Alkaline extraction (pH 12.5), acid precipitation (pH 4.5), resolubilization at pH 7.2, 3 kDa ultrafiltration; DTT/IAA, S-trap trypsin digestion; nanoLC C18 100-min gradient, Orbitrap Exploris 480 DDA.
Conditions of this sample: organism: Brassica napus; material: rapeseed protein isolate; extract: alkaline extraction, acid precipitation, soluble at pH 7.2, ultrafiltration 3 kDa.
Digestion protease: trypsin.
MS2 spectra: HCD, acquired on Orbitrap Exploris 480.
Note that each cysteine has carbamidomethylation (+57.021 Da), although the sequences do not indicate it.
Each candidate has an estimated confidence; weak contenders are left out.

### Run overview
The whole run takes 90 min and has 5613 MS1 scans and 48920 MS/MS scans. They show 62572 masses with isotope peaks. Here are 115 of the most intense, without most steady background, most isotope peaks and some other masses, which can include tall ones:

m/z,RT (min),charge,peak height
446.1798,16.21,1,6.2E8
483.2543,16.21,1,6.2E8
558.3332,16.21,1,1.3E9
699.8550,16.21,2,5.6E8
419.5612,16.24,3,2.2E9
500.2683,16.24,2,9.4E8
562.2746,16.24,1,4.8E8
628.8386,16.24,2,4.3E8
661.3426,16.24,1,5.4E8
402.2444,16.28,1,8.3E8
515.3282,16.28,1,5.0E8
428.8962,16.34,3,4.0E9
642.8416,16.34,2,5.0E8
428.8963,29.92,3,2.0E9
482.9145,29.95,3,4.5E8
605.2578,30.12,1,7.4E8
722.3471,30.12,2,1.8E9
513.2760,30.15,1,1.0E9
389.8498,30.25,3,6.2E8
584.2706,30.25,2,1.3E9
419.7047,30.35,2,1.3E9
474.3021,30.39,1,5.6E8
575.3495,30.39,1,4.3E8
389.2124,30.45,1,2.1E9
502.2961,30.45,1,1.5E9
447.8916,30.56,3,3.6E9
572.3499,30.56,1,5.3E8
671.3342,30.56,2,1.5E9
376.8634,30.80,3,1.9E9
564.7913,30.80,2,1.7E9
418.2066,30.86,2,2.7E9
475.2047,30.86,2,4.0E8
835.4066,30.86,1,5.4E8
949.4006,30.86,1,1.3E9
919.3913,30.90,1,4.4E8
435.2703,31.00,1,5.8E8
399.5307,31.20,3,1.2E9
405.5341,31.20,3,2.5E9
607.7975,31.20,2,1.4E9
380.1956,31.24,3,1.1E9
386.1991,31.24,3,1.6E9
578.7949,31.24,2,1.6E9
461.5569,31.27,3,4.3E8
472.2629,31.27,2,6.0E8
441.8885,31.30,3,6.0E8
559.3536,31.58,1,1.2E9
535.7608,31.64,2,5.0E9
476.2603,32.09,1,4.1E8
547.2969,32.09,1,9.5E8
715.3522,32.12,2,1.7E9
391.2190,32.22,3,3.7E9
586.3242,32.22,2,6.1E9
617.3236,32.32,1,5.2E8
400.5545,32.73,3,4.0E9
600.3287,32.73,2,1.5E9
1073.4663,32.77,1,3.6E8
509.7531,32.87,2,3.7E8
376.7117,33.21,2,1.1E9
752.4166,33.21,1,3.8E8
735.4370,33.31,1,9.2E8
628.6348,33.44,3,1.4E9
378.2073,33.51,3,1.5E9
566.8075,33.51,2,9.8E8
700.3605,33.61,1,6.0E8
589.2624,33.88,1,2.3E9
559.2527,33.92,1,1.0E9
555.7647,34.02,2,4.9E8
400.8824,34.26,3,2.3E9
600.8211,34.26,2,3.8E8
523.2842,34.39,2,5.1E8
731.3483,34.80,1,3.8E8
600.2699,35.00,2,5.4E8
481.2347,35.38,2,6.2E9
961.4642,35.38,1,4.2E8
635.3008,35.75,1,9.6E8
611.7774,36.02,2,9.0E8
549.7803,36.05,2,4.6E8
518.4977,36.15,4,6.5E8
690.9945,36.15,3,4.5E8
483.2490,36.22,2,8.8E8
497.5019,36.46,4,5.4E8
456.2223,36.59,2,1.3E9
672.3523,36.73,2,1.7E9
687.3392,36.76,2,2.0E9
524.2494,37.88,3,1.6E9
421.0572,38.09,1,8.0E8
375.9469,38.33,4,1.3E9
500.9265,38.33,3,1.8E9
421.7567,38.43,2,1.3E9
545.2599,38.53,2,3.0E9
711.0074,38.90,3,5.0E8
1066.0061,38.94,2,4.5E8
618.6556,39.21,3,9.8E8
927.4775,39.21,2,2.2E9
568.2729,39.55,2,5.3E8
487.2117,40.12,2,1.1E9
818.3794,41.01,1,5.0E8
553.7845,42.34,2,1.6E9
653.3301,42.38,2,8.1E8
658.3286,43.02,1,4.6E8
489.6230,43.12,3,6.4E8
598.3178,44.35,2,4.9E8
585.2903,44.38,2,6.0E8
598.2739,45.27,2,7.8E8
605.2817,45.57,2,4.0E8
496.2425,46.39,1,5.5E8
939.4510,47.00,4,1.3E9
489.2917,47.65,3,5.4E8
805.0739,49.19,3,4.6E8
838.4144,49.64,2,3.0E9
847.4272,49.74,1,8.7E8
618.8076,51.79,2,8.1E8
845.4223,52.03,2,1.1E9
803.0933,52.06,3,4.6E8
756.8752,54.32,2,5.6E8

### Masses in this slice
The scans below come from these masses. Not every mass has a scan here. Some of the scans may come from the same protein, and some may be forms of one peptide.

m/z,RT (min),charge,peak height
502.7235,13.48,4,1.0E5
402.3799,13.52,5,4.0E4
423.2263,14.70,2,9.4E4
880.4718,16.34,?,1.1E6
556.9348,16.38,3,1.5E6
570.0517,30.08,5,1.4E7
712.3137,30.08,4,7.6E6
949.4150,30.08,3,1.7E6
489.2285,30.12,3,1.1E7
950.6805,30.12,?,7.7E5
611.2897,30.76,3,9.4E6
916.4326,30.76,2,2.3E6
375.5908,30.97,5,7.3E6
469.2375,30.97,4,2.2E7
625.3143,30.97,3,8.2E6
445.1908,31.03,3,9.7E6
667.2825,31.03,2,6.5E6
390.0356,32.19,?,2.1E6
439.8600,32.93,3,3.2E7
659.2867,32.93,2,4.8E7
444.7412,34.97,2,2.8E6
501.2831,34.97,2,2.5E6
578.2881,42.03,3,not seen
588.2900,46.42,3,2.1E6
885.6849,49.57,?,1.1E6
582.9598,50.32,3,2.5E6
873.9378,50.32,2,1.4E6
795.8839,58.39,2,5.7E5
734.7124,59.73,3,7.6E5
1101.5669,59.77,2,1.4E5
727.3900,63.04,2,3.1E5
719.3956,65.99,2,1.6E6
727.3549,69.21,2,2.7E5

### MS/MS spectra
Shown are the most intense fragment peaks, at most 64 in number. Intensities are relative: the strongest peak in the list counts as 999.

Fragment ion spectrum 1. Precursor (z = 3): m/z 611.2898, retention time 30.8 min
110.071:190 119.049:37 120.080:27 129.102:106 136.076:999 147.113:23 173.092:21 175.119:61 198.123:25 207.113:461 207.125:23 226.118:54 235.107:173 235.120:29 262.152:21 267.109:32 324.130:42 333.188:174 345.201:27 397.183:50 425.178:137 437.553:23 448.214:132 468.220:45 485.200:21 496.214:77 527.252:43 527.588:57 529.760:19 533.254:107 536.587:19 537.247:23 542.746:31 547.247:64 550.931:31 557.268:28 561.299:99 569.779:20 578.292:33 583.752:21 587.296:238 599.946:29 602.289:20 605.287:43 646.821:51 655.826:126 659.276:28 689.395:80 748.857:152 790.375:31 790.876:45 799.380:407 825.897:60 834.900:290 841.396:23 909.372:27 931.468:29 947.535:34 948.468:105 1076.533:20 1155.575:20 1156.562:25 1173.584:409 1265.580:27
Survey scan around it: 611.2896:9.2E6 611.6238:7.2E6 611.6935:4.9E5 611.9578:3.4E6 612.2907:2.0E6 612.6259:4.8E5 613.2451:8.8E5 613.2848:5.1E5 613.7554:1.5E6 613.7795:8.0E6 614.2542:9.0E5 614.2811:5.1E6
Fragment ions: {"immonium Y": 136.076, "a2": 207.113, "y11": 1173.584, "y15++": 799.380, "y16++": 834.900, "y11++": 587.296, "immonium H": 110.071, "y3": 333.188, "b2": 235.107, "y14++": 748.857, "TGEH internal": 425.178, "y4": 448.214, "y12++": 655.826, "y15+++": 533.254, "y9": 948.468, "y5": 561.299, "y6": 689.395, "y1": 175.119, "y16-H2O++": 825.897, "PQ internal": 226.118, "y12-H2O++": 646.821, "y15-H2O++ iso1": 790.876, "precursor-H2O+++": 605.287, "GEH internal": 324.130, "y11-H2O++": 578.292, "EH internal": 267.109, "y15-H2O++": 790.375, "HP internal": 235.120, "b6": 659.276, "y6++": 345.201, "y11-NH3": 1156.562, "PQ-CO internal": 198.123, "HP-CO internal": 207.125, "PQGSD internal": 485.200, "AT internal": 173.092, "y10": 1076.533, "y11-H2O": 1155.575, "y10-H2O++": 529.760}
Suggested sequence: YATGEHPQGSDKLDSAR
ID confidence: high, 99%

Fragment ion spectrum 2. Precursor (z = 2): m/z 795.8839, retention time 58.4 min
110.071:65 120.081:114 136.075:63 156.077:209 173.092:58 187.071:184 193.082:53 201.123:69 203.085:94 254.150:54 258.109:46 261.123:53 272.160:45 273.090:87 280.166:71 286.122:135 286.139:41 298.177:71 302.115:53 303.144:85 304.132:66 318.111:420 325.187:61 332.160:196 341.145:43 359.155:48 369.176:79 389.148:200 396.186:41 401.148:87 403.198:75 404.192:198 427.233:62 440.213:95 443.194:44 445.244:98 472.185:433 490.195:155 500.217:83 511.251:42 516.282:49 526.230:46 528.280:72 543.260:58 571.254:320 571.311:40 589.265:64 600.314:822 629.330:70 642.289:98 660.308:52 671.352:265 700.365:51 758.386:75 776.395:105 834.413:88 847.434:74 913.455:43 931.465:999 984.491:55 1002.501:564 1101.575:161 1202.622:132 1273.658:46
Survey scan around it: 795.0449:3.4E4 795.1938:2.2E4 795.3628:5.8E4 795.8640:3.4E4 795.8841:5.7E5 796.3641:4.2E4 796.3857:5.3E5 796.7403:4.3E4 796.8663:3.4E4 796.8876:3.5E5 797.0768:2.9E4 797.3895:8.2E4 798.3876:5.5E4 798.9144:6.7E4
Fragment ions: {"y8": 931.465, "y5": 600.314, "y9": 1002.501, "b5-H2O": 472.185, "b3": 318.111, "b6-H2O": 571.254, "y6": 671.352, "y1": 156.077, "b4": 389.148, "y3": 404.192, "APY internal": 332.160, "b2": 187.071, "y10": 1101.575, "b5": 490.195, "MAT-H2O internal": 286.122, "y11": 1202.622, "immonium F": 120.081, "b7-H2O": 642.289, "PVTF internal": 445.244, "AM internal": 203.085, "y7": 834.413, "y2": 303.144, "MATV internal": 403.198, "PYAPV internal": 528.280, "PVT internal": 298.177, "PVT-H2O internal": 280.166, "PYAPVT internal": 629.330, "TV internal": 201.123, "MAT internal": 304.132, "immonium H": 110.071, "b6": 589.265, "immonium Y": 136.075, "AT internal": 173.092, "y9-H2O": 984.491, "ATV-H2O internal": 254.150, "PY internal": 261.123, "y12": 1273.658, "ATV internal": 272.160, "y8-H2O": 913.455}
Suggested sequence: DAMATVAPYAPVTFH
ID confidence: high, 99%

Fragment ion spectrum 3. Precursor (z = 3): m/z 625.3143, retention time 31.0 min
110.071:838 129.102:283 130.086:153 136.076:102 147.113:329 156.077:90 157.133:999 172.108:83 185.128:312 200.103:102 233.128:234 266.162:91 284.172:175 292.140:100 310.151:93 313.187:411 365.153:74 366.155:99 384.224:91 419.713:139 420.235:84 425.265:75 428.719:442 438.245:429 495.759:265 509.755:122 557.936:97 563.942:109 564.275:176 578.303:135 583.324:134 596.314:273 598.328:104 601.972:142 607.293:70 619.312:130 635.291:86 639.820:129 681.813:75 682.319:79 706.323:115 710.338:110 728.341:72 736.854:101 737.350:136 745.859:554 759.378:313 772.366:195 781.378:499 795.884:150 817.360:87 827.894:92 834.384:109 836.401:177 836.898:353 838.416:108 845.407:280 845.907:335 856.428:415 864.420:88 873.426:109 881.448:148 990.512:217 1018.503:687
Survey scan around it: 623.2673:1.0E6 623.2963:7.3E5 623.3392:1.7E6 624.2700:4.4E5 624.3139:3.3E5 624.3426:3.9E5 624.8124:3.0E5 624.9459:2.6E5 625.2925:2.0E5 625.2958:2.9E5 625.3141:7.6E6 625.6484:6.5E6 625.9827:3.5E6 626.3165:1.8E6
Fragment ions: {"a2": 157.133, "immonium H": 110.071, "b9": 1018.503, "y13++": 745.859, "y14++": 781.378, "y8++": 428.719, "y4": 438.245, "y8": 856.428, "b3": 313.187, "y15-NH3++": 836.898, "y15++ iso1": 845.907, "y1": 147.113, "y7": 759.378, "b2": 185.128, "y1-H2O": 129.102, "y15++": 845.407, "a9": 990.512, "y14-H2O++": 772.366, "y15-H2O++": 836.401, "y15+++ iso1": 564.275, "y2": 284.172, "y1-NH3": 130.086, "b15++": 795.884, "b8": 881.448, "y8-H2O++": 419.713, "y13-NH3++": 737.350, "precursor-H2O+++": 619.312, "b11++": 639.820, "b9++": 509.755, "b13-NH3++": 710.338, "y15+++": 563.942, "y8-H2O": 838.416, "immonium Y": 136.076, "QA internal": 200.103, "y13-H2O++": 736.854, "PGH internal": 292.140, "b4": 384.224, "y2-H2O": 266.162, "b16++": 864.420, "PDREH internal": 635.291, "y4-H2O": 420.235, "QA-CO internal": 172.108}
Suggested sequence: ALQAPDREHPYGTPGHK
ID confidence: high, 99%

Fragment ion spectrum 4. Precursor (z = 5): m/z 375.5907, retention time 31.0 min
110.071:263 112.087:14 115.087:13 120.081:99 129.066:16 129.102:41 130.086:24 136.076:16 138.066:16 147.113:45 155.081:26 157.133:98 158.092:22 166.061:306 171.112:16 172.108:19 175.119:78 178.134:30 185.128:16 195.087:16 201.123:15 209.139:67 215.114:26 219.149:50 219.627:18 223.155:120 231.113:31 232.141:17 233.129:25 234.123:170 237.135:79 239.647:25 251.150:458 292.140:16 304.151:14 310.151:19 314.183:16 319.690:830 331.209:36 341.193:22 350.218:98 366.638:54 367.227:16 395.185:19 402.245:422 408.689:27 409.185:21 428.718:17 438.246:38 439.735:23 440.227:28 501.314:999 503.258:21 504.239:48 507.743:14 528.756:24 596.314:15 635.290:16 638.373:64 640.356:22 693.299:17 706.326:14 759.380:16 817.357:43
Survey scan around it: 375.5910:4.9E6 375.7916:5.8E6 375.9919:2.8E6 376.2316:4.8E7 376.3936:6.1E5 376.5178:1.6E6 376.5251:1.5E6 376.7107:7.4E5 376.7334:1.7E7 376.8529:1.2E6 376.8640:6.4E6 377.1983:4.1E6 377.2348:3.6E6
Same neutral mass as scan 3, at another charge and at about the same time. Recurring here: scan 3's b2, y1, y4, y7 and y8++.
Fragment ions: {"immonium H": 110.071, "a2": 157.133, "y1": 147.113, "y1-H2O": 129.102, "y4": 438.246, "y1-NH3": 130.086, "y3": 341.193, "y4++": 219.627, "y8++": 428.718, "immonium Y": 136.076, "b2": 185.128, "y7": 759.380, "immonium R-NH3": 112.087}
Suggested sequence: ALQAPDREHPYGTPGHK
ID confidence: fairly high, 90%

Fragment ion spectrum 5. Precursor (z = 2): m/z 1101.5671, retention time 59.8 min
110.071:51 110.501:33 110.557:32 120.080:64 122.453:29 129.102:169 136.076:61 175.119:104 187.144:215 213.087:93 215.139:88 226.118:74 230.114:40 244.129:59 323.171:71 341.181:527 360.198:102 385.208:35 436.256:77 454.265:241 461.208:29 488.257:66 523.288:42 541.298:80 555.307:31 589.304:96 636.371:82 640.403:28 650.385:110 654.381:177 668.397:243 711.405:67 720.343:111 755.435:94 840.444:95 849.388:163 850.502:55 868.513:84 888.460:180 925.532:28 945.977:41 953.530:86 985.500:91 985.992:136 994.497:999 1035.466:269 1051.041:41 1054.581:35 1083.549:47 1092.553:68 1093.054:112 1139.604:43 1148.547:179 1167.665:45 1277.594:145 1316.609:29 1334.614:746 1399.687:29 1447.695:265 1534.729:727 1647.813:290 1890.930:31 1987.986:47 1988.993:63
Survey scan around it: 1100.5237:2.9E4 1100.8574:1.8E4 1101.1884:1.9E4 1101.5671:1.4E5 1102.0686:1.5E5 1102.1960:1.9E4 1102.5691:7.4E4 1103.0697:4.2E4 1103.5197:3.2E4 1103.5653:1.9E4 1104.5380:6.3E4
Fragment ions: {"y17++": 994.497, "y11": 1334.614, "y13": 1534.729, "PDK internal": 341.181, "y14": 1647.813, "y8": 1035.466, "y12": 1447.695, "b6": 668.397, "b9-H2O++": 454.265, "a2": 187.144, "y15++": 888.460, "y9": 1148.547, "PDKLSL internal": 654.381, "y7": 849.388, "y10": 1277.594, "y17-NH3++": 985.992, "precursor-NH3++": 1093.054, "y6": 720.343, "b6-H2O": 650.385, "y1": 175.119, "y3": 360.198, "y5": 589.304, "b7": 755.435, "PD internal": 213.087, "y17-H2O++": 985.500, "b2": 215.139, "b8": 868.513, "PDKLS internal": 541.298, "precursor-H2O++": 1092.553, "y4": 488.257, "y17 iso1": 1988.993, "DK internal": 244.129, "b8-H2O": 850.502, "y17": 1987.986, "b11": 1167.665, "y16++": 945.977, "y18++": 1051.041, "TQ internal": 230.114, "b10": 1054.581, "y16": 1890.930, "b5": 555.307, "y11-H2O": 1316.609, "a6": 640.403, "b9": 925.532}
Suggested sequence: TLPDKLSLGELWEMTQGQR
ID confidence: high, 99%

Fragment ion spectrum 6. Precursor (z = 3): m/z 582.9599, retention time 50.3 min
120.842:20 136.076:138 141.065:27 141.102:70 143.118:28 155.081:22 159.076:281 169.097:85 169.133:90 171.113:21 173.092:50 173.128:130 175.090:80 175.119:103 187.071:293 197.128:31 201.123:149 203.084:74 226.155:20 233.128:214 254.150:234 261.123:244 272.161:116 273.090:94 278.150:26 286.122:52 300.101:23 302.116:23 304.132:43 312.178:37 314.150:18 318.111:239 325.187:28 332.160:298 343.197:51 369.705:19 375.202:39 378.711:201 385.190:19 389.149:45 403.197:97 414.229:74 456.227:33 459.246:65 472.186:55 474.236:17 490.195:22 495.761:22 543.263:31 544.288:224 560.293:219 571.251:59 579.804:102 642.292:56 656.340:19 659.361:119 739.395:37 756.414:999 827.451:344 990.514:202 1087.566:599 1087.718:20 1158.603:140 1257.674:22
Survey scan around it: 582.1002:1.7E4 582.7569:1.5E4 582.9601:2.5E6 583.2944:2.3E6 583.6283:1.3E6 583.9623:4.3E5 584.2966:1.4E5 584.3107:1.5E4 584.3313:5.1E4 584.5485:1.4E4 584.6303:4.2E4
Relative to scan 2, the neutral mass is about 156.10 Da heavier. The peaks in common include that scan's b2, b3, b4 and b5. Shifted by that mass: that scan's y1 to 312.178 (y2 here), y2 to 459.246 (y3 here), y3 to 560.293 (y4 here), y5 to 756.414 (y6 here), y6 to 827.451 (y7 here).
Fragment ions: {"y6": 756.414, "y9": 1087.566, "y7": 827.451, "APY internal": 332.160, "b2": 187.071, "a2": 159.076, "PY internal": 261.123, "b3": 318.111, "ATV-H2O internal": 254.150, "y9++": 544.288, "y4": 560.293, "PY-CO internal": 233.128, "y8": 990.514, "y6++": 378.711, "TV internal": 201.123, "y10": 1158.603, "immonium Y": 136.076, "TV-CO internal": 173.128, "y5": 659.361, "ATV internal": 272.161, "y1": 175.119, "y10++": 579.804, "MATV internal": 403.197, "PV-CO internal": 169.133, "AP internal": 169.097, "AM-CO internal": 175.090, "y7++": 414.229, "AM internal": 203.084, "AP-CO internal": 141.102, "y3": 459.246, "b6-H2O": 571.251, "b7-H2O": 642.292, "b5-H2O": 472.186, "MAT-H2O internal": 286.122, "ATVA internal": 343.197, "AT internal": 173.092, "b4": 389.149, "MAT internal": 304.132, "y6-NH3": 739.395, "y2": 312.178, "y4-NH3": 543.263, "PV internal": 197.128, "VA-CO internal": 143.118, "b3-H2O": 300.101, "b5": 490.195, "y8++": 495.761, "AT-H2O internal": 155.081, "y11": 1257.674, "VA internal": 171.113, "y6-H2O++": 369.705}
Suggested sequence: DAMATVAPYAPVTFHR
ID confidence: high, 99%

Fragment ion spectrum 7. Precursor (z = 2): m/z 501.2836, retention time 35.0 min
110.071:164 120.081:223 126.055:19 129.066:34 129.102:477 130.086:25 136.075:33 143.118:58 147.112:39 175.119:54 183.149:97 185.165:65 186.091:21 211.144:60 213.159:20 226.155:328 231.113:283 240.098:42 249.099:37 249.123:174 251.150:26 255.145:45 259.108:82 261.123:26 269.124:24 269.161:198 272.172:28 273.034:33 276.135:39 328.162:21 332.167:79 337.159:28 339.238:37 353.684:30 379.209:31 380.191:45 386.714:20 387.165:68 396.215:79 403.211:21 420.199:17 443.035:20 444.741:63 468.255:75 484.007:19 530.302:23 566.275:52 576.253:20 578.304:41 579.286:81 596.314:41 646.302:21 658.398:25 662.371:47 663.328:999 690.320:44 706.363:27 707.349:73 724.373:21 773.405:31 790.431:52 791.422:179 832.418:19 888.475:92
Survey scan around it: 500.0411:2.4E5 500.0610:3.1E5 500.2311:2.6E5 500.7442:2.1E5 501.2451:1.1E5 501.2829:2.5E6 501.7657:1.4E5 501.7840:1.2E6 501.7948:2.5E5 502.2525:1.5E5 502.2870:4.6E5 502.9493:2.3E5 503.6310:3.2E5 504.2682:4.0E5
Fragment ions: {"y5": 663.328, "y6": 791.422, "a2": 183.149, "y7": 888.475, "y6++": 396.215, "y5++": 332.167, "y7++": 444.741, "b2": 211.144, "y1": 175.119, "y4": 566.275, "y2-NH3": 255.145, "b3": 339.238, "immonium Y": 136.075, "y2": 272.172, "y3": 403.211, "y5-NH3": 646.302}
Suggested sequence: LPKPYMPR
ID confidence: high, 99%

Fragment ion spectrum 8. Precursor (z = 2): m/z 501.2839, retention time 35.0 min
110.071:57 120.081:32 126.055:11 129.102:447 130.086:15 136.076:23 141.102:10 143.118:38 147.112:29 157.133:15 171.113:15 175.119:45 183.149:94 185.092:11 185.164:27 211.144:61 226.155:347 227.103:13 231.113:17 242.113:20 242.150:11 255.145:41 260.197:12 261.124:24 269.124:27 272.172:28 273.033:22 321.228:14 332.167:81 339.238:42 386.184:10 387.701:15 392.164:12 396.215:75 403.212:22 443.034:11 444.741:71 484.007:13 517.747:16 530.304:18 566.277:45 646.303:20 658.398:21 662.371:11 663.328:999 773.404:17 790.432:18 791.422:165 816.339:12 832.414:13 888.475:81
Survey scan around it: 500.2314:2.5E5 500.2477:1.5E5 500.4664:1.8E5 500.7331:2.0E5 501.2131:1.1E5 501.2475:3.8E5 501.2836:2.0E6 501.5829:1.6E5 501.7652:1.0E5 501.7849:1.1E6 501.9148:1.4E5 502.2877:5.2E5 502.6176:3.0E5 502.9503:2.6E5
Same precursor as scan 7 and at about the same time. Recurring here: that scan's y3, y4, y5, y5++, y6, y6++, y7 and y7++.
Fragment ions: {"y5": 663.328, "PK internal": 226.155, "y6": 791.422, "a2": 183.149, "y7": 888.475, "y5++": 332.167, "y6++": 396.215, "y7++": 444.741, "b2": 211.144, "y1": 175.119, "y4": 566.277, "b3": 339.238, "y2-NH3": 255.145, "y2": 272.172, "PY internal": 261.124, "immonium Y": 136.076, "y3": 403.212, "y5-NH3": 646.303, "y6-NH3++": 387.701, "b3-H2O": 321.228, "PYM internal": 392.164, "y3-NH3": 386.184}
Suggested sequence: LPKPYMPR
ID confidence: high, 99%

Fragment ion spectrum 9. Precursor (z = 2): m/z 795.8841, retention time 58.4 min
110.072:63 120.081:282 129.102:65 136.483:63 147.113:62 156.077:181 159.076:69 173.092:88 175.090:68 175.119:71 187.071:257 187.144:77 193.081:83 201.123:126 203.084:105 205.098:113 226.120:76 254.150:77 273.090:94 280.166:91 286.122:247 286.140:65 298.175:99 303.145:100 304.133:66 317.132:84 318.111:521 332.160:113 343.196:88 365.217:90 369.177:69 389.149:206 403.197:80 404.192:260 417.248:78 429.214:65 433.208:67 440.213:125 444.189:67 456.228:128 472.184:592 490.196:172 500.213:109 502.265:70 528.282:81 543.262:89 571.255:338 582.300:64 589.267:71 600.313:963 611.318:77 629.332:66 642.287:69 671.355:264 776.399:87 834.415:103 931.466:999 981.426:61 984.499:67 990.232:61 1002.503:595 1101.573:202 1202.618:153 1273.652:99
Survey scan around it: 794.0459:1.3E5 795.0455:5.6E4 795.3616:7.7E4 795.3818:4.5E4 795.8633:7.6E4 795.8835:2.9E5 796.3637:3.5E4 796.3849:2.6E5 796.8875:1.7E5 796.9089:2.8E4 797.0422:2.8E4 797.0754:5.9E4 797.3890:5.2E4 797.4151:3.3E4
The same precursor as scan 2 and at about the same time. The peaks in common include that scan's y5, y6, y7, y8, y9, y10, y11 and y12.
Fragment ions: {"y8": 931.466, "y5": 600.313, "y9": 1002.503, "b5-H2O": 472.184, "b3": 318.111, "b6-H2O": 571.255, "immonium F": 120.081, "y6": 671.355, "y3": 404.192, "b2": 187.071, "MAT-H2O internal": 286.122, "b4": 389.149, "y10": 1101.573, "y1": 156.077, "b5": 490.196, "y11": 1202.618, "TV internal": 201.123, "APY internal": 332.160, "AM internal": 203.084, "y7": 834.415, "y2": 303.145, "y12": 1273.652, "PVT internal": 298.175, "PVT-H2O internal": 280.166, "AT internal": 173.092, "ATVA internal": 343.196, "PYAPV internal": 528.282, "MATV internal": 403.197, "b6": 589.267, "b7-H2O": 642.287, "a2": 159.076, "AM-CO internal": 175.090, "y9-H2O": 984.499, "PYAPVT internal": 629.332, "MAT internal": 304.133, "PYAP internal": 429.214, "y5-H2O": 582.300, "immonium H": 110.072}
Suggested sequence: DAMATVAPYAPVTFH
ID confidence: high, 99%

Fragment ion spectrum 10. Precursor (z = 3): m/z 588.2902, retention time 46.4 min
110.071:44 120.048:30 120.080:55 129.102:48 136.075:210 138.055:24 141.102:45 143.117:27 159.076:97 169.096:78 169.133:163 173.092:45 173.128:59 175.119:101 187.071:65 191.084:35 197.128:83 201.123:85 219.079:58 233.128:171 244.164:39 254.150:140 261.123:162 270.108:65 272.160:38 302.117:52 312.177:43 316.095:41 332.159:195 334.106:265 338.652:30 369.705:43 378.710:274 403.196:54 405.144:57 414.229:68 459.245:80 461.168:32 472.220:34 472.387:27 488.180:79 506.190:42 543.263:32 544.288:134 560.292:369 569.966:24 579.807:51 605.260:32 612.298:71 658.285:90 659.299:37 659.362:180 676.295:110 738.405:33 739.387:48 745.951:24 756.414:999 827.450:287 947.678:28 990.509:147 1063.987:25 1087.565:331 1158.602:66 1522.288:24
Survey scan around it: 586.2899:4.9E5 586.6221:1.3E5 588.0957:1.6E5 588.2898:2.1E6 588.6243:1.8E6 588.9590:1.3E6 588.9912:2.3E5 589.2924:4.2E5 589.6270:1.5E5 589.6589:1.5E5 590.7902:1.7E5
Relative to scan 6, this peptide measures about 15.99 Da heavier. The peaks in common include scan 6's y6++, y7, y7++, y8, y9, y9++, y10 and y10++. Shifted by that mass: scan 6's b3 to 334.106, b4 to 405.144, b5 to 506.190.
Fragment ions: {"y6": 756.414, "y4": 560.292, "y9": 1087.565, "y7": 827.450, "y6++": 378.710, "b3": 334.106, "immonium Y": 136.075, "APY internal": 332.159, "y5": 659.362, "PY-CO internal": 233.128, "PV-CO internal": 169.133, "PY internal": 261.123, "y8": 990.509, "ATV-H2O internal": 254.150, "y9++": 544.288, "b7": 676.295, "y1": 175.119, "a2": 159.076, "b7-H2O": 658.285, "TV internal": 201.123, "PV internal": 197.128, "y3": 459.245, "b5-H2O": 488.180, "AP internal": 169.096, "b7-CH4SO": 612.298, "y7++": 414.229, "y10": 1158.602, "b3-CH4SO": 270.108, "b2": 187.071, "TV-CO internal": 173.128, "AM[Oxidation] internal": 219.079, "b4": 405.144, "immonium F": 120.080, "APYA internal": 403.196, "y10++": 579.807, "y6-NH3": 739.387, "AP-CO internal": 141.102, "AT internal": 173.092, "immonium H": 110.071, "y2": 312.177, "y6-H2O++": 369.705, "b5": 506.190, "b3-H2O": 316.095, "ATV internal": 272.160, "AM[Oxidation]-CO internal": 191.084, "y6-H2O": 738.405, "y4-NH3": 543.263, "b6": 605.260}
Suggested sequence: DAM[Oxidation]ATVAPYAPVTFHR
ID confidence: high, 99%

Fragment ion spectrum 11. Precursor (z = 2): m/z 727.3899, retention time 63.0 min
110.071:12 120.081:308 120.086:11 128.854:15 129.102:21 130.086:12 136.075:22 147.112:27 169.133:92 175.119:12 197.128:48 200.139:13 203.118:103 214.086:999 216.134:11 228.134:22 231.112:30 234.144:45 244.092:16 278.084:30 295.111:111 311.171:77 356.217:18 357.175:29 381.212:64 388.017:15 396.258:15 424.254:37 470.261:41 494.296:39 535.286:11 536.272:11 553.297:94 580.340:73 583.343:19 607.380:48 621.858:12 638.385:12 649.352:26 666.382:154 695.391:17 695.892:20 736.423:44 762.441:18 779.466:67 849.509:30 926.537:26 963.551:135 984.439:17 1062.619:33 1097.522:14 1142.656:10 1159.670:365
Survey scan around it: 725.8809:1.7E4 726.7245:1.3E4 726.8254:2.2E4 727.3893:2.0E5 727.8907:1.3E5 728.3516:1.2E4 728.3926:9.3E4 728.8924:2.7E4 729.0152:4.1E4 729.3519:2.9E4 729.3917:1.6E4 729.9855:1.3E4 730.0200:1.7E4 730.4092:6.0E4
Fragment ions: {"y10": 1159.670, "immonium F": 120.081, "PVNLEL internal": 666.382, "y8": 963.551, "b2": 295.111, "PVNLE internal": 553.297, "PVN internal": 311.171, "y10++": 580.340, "y3": 381.212, "y5": 607.380, "y2": 234.144, "y6": 736.423, "NLEL internal": 470.261, "y4": 494.296, "PVNL internal": 424.254, "y9": 1062.619, "y7": 849.509, "b2-CH4SO": 231.112, "NLE internal": 357.175, "y1": 147.112, "y1-H2O": 129.102, "precursor-CH4SO++ iso1": 695.892, "LEL internal": 356.217, "precursor-CH4SO++": 695.391, "y1-NH3": 130.086, "y2-H2O": 216.134}
Suggested sequence: FM[Oxidation]PVNLELIFSK
ID confidence: high, 99%

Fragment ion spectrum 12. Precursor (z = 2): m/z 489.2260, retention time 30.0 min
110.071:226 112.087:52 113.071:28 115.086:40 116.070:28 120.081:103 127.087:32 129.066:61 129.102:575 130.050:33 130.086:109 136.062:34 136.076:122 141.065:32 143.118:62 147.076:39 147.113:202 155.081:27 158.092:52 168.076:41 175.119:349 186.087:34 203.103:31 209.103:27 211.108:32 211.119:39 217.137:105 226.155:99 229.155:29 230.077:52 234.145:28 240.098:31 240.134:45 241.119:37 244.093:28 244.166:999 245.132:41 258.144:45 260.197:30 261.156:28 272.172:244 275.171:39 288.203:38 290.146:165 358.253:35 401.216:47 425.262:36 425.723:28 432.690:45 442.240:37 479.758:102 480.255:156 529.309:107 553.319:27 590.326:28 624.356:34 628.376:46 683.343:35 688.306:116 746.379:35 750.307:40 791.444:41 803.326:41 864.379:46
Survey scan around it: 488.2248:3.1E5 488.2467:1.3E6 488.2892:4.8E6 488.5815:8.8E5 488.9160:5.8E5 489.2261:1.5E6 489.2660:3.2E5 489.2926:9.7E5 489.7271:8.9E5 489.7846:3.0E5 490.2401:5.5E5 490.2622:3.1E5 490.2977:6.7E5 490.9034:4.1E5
Fragment ions: {"y1": 175.119, "y2": 290.146, "b6": 688.306, "y1-NH3": 158.092, "immonium R-NH3": 112.087, "b7": 803.326, "y6": 750.307, "b2-NH3": 211.119, "b4": 442.240}
Suggested sequence: ARVDMDDR
ID confidence: low, 55%

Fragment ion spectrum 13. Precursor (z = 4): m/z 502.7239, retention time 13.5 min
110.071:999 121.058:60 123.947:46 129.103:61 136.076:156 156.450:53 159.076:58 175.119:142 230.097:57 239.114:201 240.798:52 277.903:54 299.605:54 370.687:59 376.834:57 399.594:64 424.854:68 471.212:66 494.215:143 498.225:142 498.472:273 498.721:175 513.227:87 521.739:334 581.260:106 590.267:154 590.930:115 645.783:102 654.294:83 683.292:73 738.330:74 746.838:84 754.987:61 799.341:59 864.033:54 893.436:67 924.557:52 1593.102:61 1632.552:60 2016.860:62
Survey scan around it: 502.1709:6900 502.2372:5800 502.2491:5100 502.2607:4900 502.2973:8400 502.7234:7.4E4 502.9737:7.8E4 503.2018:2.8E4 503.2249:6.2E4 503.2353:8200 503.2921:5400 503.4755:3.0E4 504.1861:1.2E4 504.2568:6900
Fragment ions: {"immonium H": 110.071, "y9++": 521.739, "precursor-NH3++++": 498.472, "b2": 239.114, "precursor-NH3++++ iso1": 498.721, "immonium Y": 136.076, "y10++": 590.267, "y1": 175.119, "y13+++": 498.225, "y10-H2O++": 581.260, "y11-NH3++": 645.783, "y9-NH3++": 513.227, "y13++": 746.838, "y11++": 654.294, "y13-NH3++": 738.330, "b7-H2O": 683.292, "y8++": 471.212, "TG internal": 159.076}
Suggested sequence: HTGGYGQQHTGGEHDRDR
ID confidence: fairly high, 90%

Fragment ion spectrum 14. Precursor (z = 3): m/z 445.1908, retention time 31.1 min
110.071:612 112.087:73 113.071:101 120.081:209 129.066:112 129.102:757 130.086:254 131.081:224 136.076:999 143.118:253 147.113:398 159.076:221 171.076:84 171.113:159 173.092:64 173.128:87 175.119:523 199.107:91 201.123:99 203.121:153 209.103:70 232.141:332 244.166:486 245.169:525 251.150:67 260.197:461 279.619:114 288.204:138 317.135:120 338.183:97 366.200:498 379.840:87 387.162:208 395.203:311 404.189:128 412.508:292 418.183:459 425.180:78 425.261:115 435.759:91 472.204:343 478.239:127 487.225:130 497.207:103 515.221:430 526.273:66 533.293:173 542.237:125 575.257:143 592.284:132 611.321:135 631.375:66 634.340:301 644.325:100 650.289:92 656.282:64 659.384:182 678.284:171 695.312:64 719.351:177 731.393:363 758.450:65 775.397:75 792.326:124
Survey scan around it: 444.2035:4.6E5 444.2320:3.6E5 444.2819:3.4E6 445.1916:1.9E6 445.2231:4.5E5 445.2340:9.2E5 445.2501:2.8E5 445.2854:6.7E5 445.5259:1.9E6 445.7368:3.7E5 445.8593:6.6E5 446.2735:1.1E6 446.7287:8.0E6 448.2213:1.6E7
Fragment ions: {"immonium Y": 136.076, "y1": 175.119, "b4": 515.221, "y2": 232.141, "y3": 395.203, "b3": 387.162, "b5": 678.284, "y5-CH4SO": 592.284, "a4": 487.225, "y4-CH4SO": 478.239, "y4": 542.237, "b6": 792.326, "b4-H2O": 497.207, "a5": 650.289, "immonium R-NH3": 112.087, "y5": 656.282}
Suggested sequence: DRDQYNM[Oxidation]YGR
ID confidence: high, 99%

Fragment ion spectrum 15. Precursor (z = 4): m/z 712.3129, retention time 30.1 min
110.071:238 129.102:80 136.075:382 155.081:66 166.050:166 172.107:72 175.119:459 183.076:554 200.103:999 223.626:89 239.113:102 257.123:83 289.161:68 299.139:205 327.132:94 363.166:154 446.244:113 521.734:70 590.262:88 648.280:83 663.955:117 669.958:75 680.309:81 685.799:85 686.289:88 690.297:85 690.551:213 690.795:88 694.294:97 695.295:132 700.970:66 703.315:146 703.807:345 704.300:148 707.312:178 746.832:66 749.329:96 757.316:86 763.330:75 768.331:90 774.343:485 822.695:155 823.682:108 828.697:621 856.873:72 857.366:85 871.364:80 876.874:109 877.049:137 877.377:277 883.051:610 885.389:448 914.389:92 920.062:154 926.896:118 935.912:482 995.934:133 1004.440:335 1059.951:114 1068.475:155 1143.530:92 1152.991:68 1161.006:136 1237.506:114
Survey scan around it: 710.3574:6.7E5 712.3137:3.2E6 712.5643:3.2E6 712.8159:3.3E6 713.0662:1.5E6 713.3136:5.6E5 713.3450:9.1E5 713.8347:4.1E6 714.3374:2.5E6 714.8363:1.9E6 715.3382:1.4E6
Against scan 13, the neutral mass is about 838.36 Da heavier. The peaks in common include scan 13's y1, y9++, y10++ and y13++.
Fragment ions: {"b2": 200.103, "y22+++": 828.697, "y23+++": 883.051, "b2-NH3": 183.076, "y21+++": 774.343, "y17++": 935.912, "y1": 175.119, "y16++": 885.389, "immonium Y": 136.075, "y18++": 1004.440, "immonium H": 110.071, "YY-CO internal": 299.139, "y19++": 1068.475, "b3": 363.166, "y21++": 1161.006, "y18-NH3++": 995.934, "y17-H2O++": 926.896, "y19-NH3++": 1059.951, "y3": 446.244, "y16-NH3++": 876.874, "HT internal": 239.113, "YY internal": 327.132, "y3++": 223.626, "y10++": 590.262, "QQ internal": 257.123, "y18+++": 669.958, "y15++": 856.873, "a2": 172.107, "y9++": 521.734, "y13++": 746.832}
Suggested sequence: AQYYGQQHTGGYGQQHTGGEHDRDR
ID confidence: high, 99%

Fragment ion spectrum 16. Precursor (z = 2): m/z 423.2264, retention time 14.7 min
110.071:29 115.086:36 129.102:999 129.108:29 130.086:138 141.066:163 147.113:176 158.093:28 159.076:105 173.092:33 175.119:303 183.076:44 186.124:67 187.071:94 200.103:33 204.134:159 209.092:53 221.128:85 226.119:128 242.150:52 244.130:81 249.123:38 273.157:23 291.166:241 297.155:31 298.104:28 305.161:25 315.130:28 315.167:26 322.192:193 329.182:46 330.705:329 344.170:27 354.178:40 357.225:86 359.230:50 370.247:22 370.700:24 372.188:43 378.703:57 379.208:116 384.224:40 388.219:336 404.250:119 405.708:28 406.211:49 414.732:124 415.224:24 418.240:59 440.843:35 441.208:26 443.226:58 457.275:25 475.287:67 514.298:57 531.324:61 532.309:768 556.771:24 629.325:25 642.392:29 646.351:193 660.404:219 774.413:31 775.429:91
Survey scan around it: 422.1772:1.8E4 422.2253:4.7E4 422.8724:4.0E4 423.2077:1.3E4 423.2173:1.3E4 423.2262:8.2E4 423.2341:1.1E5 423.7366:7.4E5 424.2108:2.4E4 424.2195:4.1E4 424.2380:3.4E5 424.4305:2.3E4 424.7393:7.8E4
Fragment ions: {"y1": 175.119, "y5": 646.351, "y4": 531.324, "y3": 418.240, "y4-NH3": 514.298, "y6-H2O++": 378.703, "b2-NH3": 183.076, "b2": 200.103, "y6": 774.413, "b3-NH3": 298.104, "y1-NH3": 158.093, "b3": 315.130, "y5-NH3++": 315.167, "y5-NH3": 629.325}
Suggested sequence: AQDLKDR
ID confidence: medium, 70%
Other possibilities: AQDIKDR [very low, 20%]
Probable co-eluting peptide: ADKGALSGK [z=2] - y1 147.113, b2 187.071, y2 204.134, y3 291.166, b4 372.188, y4 404.250, b5 443.226, y5 475.287, y6 532.309, y7 660.404, y8 775.429

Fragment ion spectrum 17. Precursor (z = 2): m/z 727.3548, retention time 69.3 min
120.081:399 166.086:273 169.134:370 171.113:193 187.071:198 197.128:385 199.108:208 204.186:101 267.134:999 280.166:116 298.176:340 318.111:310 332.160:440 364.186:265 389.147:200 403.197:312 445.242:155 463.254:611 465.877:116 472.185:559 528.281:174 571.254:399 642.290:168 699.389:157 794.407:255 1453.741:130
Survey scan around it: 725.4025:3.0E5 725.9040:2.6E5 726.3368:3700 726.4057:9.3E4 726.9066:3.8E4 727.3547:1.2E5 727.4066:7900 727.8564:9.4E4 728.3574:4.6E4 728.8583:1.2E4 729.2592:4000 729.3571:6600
Compared with scan 2, the neutral mass is about 137.06 Da lighter. The peaks in common include scan 2's b2, b3 and b4. Shifted by that mass: scan 2's y2 to 166.086 (y1 here), y3 to 267.134 (y2 here), y5 to 463.254 (y4 here), y8 to 794.407 (y7 here).
Fragment ions: {"y2": 267.134, "y4": 463.254, "b5-H2O": 472.185, "APY internal": 332.160, "b6-H2O": 571.254, "immonium F": 120.081, "PV internal": 197.128, "PV-CO internal": 169.134, "PVT internal": 298.176, "MATV internal": 403.197, "b3": 318.111, "y1": 166.086, "y7": 794.407, "b4": 389.147, "b2": 187.071, "VA internal": 171.113, "PYAPV internal": 528.281, "b7-H2O": 642.290, "y4-H2O": 445.242, "PVT-H2O internal": 280.166}
Suggested sequence: DAMATVAPYAPVTF
ID confidence: high, 99%

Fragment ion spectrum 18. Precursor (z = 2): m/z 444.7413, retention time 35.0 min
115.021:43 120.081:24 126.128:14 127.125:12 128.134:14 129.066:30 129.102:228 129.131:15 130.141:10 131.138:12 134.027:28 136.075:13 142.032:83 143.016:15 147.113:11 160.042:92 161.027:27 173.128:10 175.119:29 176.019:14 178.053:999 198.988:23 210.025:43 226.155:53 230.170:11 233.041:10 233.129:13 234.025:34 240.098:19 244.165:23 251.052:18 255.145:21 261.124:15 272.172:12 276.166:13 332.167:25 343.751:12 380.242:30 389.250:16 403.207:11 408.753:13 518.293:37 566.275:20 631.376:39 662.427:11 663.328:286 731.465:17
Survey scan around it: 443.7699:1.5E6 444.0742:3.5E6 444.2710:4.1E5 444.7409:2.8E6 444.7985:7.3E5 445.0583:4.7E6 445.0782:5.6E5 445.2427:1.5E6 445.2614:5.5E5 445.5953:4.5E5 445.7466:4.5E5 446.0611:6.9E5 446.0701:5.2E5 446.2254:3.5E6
Against scan 7, this peptide measures about 113.08 Da lighter. The two peak together, so the shorter may have broken off the longer in the ion source. The peaks in common include scan 7's y1, y2, y4, y5 and y5++. Moved by the same mass: that scan's b3 to 226.155 (b2 here).
Fragment ions: {"y5": 663.328, "b2": 226.155, "y1": 175.119, "y5++": 332.167, "y2-NH3": 255.145, "y4": 566.275, "immonium Y": 136.075, "y2": 272.172}
Suggested sequence: PKPYMPR
ID confidence: fairly high, 95%

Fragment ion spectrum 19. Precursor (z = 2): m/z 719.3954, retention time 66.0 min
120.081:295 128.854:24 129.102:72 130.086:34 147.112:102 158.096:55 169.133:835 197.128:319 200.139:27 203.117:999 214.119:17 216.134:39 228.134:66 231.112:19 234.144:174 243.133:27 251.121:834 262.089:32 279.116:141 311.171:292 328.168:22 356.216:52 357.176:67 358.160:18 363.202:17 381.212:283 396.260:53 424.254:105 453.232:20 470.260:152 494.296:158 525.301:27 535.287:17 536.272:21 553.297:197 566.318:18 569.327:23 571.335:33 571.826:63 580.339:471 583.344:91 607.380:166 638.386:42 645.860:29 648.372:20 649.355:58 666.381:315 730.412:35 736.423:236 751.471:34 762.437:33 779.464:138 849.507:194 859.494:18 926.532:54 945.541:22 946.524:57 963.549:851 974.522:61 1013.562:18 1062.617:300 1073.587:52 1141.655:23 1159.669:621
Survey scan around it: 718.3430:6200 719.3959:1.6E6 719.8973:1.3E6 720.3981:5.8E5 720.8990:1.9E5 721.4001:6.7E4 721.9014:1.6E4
Against scan 11, this peptide measures about 15.99 Da lighter. Shared peaks include scan 11's y4, y5, y6, y7, y8, y9, y10 and y10++. Shifted by that mass: scan 11's b2 to 279.116.
Fragment ions: {"y8": 963.549, "PV-CO internal": 169.133, "a2": 251.121, "y10": 1159.669, "y10++": 580.339, "PV internal": 197.128, "PVNLEL internal": 666.381, "y9": 1062.617, "immonium F": 120.081, "PVN internal": 311.171, "y3": 381.212, "y6": 736.423, "PVNLE internal": 553.297, "y7": 849.507, "y2": 234.144, "y5": 607.380, "y4": 494.296, "NLEL internal": 470.260, "b2": 279.116, "PVNL internal": 424.254, "y1": 147.112, "y1-H2O": 129.102, "NLE internal": 357.176, "NL internal": 228.134, "y10-NH3++": 571.826, "y8-NH3": 946.524, "LEL internal": 356.216, "y2-H2O": 216.134, "y1-NH3": 130.086, "y10-H2O++": 571.335, "y11++": 645.860, "NL-CO internal": 200.139, "LE internal": 243.133, "y10-H2O": 1141.655, "MPV internal": 328.168, "y8-H2O": 945.541, "b3-H2O": 358.160, "VN internal": 214.119, "y3-H2O": 363.202}
Suggested sequence: FMPVNLELIFSK
ID confidence: high, 99%

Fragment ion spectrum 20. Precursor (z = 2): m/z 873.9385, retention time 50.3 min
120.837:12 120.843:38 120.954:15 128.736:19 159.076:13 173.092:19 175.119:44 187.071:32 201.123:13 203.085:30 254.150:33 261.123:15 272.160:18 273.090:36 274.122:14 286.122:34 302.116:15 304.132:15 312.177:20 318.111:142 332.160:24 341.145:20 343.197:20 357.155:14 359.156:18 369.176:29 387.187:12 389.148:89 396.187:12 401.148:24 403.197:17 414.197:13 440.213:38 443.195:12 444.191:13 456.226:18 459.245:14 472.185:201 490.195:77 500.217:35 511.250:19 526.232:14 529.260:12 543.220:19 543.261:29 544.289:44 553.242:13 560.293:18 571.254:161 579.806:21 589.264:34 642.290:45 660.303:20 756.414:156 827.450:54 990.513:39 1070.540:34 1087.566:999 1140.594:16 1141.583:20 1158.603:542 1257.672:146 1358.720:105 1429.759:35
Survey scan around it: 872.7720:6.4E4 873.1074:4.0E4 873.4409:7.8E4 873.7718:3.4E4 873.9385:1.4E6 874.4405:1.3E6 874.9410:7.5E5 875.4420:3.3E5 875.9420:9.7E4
The same neutral mass as scan 6, in a different charge state and at about the same time. The peaks in common include that scan's y6, y7, y8, y9, y9++, y10, y10++ and y11.
Fragment ions: {"y9": 1087.566, "y10": 1158.603, "b5-H2O": 472.185, "b6-H2O": 571.254, "y6": 756.414, "y11": 1257.672, "b3": 318.111, "y12": 1358.720, "b4": 389.148, "b5": 490.195, "y7": 827.450, "b7-H2O": 642.290, "y9++": 544.289, "y1": 175.119, "y8": 990.513, "y13": 1429.759, "b6": 589.264, "y9-NH3": 1070.540, "MAT-H2O internal": 286.122, "ATV-H2O internal": 254.150, "b2": 187.071, "AM internal": 203.085, "y4-NH3": 543.261, "APY internal": 332.160, "y10++": 579.806, "ATVA internal": 343.197, "b7": 660.303, "y10-NH3": 1141.583, "y2": 312.177, "AT internal": 173.092, "y4": 560.293, "ATV internal": 272.160, "MATV internal": 403.197, "y10-H2O": 1140.594, "PY internal": 261.123, "MAT internal": 304.132, "AMA internal": 274.122, "y3": 459.245, "TV internal": 201.123, "a2": 159.076}
Suggested sequence: DAMATVAPYAPVTFHR
ID confidence: high, 99%

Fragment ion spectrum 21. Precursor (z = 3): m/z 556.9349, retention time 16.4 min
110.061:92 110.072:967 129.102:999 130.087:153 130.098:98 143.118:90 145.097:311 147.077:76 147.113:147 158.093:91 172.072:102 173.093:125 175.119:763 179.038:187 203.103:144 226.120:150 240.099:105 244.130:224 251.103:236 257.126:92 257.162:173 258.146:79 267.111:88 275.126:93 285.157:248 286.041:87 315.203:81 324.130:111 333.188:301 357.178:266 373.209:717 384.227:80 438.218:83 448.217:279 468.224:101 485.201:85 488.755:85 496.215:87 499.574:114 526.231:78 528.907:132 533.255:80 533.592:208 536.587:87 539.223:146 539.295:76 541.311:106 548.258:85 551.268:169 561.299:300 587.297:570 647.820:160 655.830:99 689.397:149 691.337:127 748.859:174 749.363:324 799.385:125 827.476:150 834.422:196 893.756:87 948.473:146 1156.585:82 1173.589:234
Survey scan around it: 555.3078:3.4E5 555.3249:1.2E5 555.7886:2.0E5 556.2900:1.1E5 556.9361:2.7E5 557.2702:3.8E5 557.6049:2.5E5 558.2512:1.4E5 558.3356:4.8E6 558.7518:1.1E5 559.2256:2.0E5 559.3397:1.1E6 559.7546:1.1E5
Against scan 1, this peptide measures about 163.06 Da lighter. Recurring here: that scan's y6, y9, y11, y11++, y12++, y14++, y15++ and y15+++. Moved by the same mass: scan 1's b6 to 496.215 (b5 here).
Fragment ions: {"immonium H": 110.072, "y1": 175.119, "y11++": 587.297, "a2": 145.097, "y3": 333.188, "y5": 561.299, "y4": 448.217, "y11": 1173.589, "y14++": 748.859, "precursor-NH3+++": 551.268, "y6": 689.397, "y9": 948.473, "b2": 173.093, "y15++": 799.385, "y14+++": 499.574, "GEH internal": 324.130, "a5": 468.224, "y12++": 655.830, "y1-NH3": 158.093, "b5": 496.215, "PQGSD internal": 485.201, "y15+++": 533.255}
Suggested sequence: ATGEHPQGSDKLDSAR
ID confidence: high, 99%

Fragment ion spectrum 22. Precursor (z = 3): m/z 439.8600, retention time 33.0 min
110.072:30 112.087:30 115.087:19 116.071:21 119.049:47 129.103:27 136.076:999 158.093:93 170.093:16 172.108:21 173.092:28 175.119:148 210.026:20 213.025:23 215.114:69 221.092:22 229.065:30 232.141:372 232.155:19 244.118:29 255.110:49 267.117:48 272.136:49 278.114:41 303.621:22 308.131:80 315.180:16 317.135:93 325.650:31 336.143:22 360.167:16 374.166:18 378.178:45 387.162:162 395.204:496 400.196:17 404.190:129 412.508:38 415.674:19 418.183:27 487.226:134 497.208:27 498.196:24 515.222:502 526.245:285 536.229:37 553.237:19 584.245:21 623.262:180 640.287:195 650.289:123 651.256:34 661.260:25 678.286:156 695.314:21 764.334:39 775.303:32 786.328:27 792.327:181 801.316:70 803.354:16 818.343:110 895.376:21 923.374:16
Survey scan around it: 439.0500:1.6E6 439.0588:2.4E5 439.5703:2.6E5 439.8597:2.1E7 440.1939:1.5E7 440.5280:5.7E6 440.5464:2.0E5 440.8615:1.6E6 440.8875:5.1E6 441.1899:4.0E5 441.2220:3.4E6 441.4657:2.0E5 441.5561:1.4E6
Relative to scan 14, the neutral mass is about 15.99 Da lighter. Shared peaks include scan 14's b3, b4, b5, b6, y1, y2 and y3. Shifted by that mass: scan 14's y4 to 526.245, y5 to 640.287.
Fragment ions: {"immonium Y": 136.076, "b4": 515.222, "y3": 395.204, "y2": 232.141, "y4": 526.245, "y5": 640.287, "b6": 792.327, "y5-NH3": 623.262, "b3": 387.162, "b5": 678.286, "y1": 175.119, "a4": 487.226, "a5": 650.289, "y1-NH3": 158.093, "y2-NH3": 215.114, "b2-NH3": 255.110, "b2": 272.136, "y3-NH3": 378.178, "YN internal": 278.114, "a6": 764.334, "b6-NH3": 775.303, "immonium R-NH3": 112.087, "b4-H2O": 497.208, "y6-NH3": 786.328, "b5-NH3": 661.260, "b4-NH3": 498.196, "YG internal": 221.092, "a7": 895.376, "RDQ internal": 400.196, "y6": 803.354, "b7": 923.374}
Suggested sequence: DRDQYNMYGR
ID confidence: high, 99%

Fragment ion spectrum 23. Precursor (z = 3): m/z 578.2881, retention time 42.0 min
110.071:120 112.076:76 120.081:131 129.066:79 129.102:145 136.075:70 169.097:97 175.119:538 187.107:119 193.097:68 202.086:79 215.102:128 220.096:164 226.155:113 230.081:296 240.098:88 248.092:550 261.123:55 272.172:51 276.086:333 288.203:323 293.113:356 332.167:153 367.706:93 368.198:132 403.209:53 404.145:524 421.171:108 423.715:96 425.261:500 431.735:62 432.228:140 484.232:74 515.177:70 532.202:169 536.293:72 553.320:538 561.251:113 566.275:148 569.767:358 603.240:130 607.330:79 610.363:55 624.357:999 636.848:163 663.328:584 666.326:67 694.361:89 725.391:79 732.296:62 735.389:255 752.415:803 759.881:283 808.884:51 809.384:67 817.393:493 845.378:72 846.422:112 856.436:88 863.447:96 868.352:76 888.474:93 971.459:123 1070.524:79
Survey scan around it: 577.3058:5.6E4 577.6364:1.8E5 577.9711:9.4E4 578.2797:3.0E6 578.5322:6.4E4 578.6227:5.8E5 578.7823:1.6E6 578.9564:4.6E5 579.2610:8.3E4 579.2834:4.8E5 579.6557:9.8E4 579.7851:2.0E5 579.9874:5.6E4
Against scan 8, this peptide measures about 731.29 Da heavier. Recurring here: that scan's y1, y2, y3, y4, y5, y5++ and y7. Moved by the same mass: that scan's b3 to 1070.524 (b9 here).
Fragment ions: {"y5": 663.328, "y1": 175.119, "y13++": 817.393, "y12++": 759.881, "y10++": 636.848, "y5++": 332.167, "y4": 566.275, "b2": 215.102, "a2": 187.107, "y7": 888.474, "y11++": 694.361, "b9": 1070.524, "b7": 845.378, "immonium Y": 136.075, "y13-NH3++ iso1": 809.384, "b6": 732.296, "y3": 403.209, "y2": 272.172, "y13-NH3++": 808.884}
Suggested sequence: VDMDDRLPKPYMPR
ID confidence: high, 99%

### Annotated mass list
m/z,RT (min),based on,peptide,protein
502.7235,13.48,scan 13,HTGGYGQQHTGGEHDRDR,Oleosin Bn-III (P29110)
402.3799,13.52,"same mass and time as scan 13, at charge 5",HTGGYGQQHTGGEHDRDR,Oleosin Bn-III (P29110)
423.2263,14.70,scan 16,AQDLKDR (I or L uncertain),Oleosin Bn-III (P29110)
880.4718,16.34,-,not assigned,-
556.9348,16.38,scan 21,ATGEHPQGSDKLDSAR,Oleosin Bn-III (P29110)
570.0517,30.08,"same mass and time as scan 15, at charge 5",AQYYGQQHTGGYGQQHTGGEHDRDR,Oleosin Bn-III (P29110)
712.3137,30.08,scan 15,AQYYGQQHTGGYGQQHTGGEHDRDR,Oleosin Bn-III (P29110)
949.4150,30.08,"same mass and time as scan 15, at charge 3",AQYYGQQHTGGYGQQHTGGEHDRDR,Oleosin Bn-III (P29110)
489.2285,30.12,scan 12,ARVDMDDR (uncertain),"Uncharacterized protein (A0ABQ8BDR6), if the peptide is right"
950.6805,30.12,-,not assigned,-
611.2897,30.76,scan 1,YATGEHPQGSDKLDSAR,Oleosin Bn-III (P29110)
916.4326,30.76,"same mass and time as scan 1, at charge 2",YATGEHPQGSDKLDSAR,Oleosin Bn-III (P29110)
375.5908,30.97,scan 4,ALQAPDREHPYGTPGHK,Uncharacterized protein (A0ABQ8BDR6)
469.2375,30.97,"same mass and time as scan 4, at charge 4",ALQAPDREHPYGTPGHK,Uncharacterized protein (A0ABQ8BDR6)
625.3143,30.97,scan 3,ALQAPDREHPYGTPGHK,Uncharacterized protein (A0ABQ8BDR6)
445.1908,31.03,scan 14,DRDQYNM[Oxidation]YGR,Oleosin Bn-III (P29110)
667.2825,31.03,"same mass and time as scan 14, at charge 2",DRDQYNM[Oxidation]YGR,Oleosin Bn-III (P29110)
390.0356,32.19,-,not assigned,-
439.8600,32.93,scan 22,DRDQYNMYGR,Oleosin Bn-III (P29110)
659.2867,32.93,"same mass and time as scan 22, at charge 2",DRDQYNMYGR,Oleosin Bn-III (P29110)
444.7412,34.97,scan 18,PKPYMPR,Uncharacterized protein (A0ABQ8BDR6)
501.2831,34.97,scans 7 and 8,LPKPYMPR,Uncharacterized protein (A0ABQ8BDR6)
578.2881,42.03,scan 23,VDMDDRLPKPYMPR,Uncharacterized protein (A0ABQ8BDR6)
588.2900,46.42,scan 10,DAM[Oxidation]ATVAPYAPVTFHR,Uncharacterized protein (A0ABQ8BDR6)
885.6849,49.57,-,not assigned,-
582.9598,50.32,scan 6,DAMATVAPYAPVTFHR,Uncharacterized protein (A0ABQ8BDR6)
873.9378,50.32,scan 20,DAMATVAPYAPVTFHR,Uncharacterized protein (A0ABQ8BDR6)
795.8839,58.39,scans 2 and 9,DAMATVAPYAPVTFH,Uncharacterized protein (A0ABQ8BDR6)
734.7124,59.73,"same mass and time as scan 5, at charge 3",TLPDKLSLGELWEMTQGQR,Uncharacterized protein (A0ABQ8BDR6)
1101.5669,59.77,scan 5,TLPDKLSLGELWEMTQGQR,Uncharacterized protein (A0ABQ8BDR6)
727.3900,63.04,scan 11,FM[Oxidation]PVNLELIFSK,Uncharacterized protein (A0ABQ8BDR6)
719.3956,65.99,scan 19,FMPVNLELIFSK,Uncharacterized protein (A0ABQ8BDR6)
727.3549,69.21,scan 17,DAMATVAPYAPVTF,Uncharacterized protein (A0ABQ8BDR6)

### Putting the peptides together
- Scans 1, 13, 14, 15, 16, 21 and 22: 6 peptides of Oleosin Bn-III (P29110). These scans cover residues 40-49, 133-149 and 156-187 of its 195 residues.
- Scans 2, 3, 4, 5, 6, 7, 8, 9, 10, 11, 17, 18, 19, 20 and 23: 9 peptides of Uncharacterized protein (HID58_041894, A0ABQ8BDR6). These scans cover residues 11-26, 30-60, 121-132 and 136-154 of its 215 residues. Scan 12 may belong here too.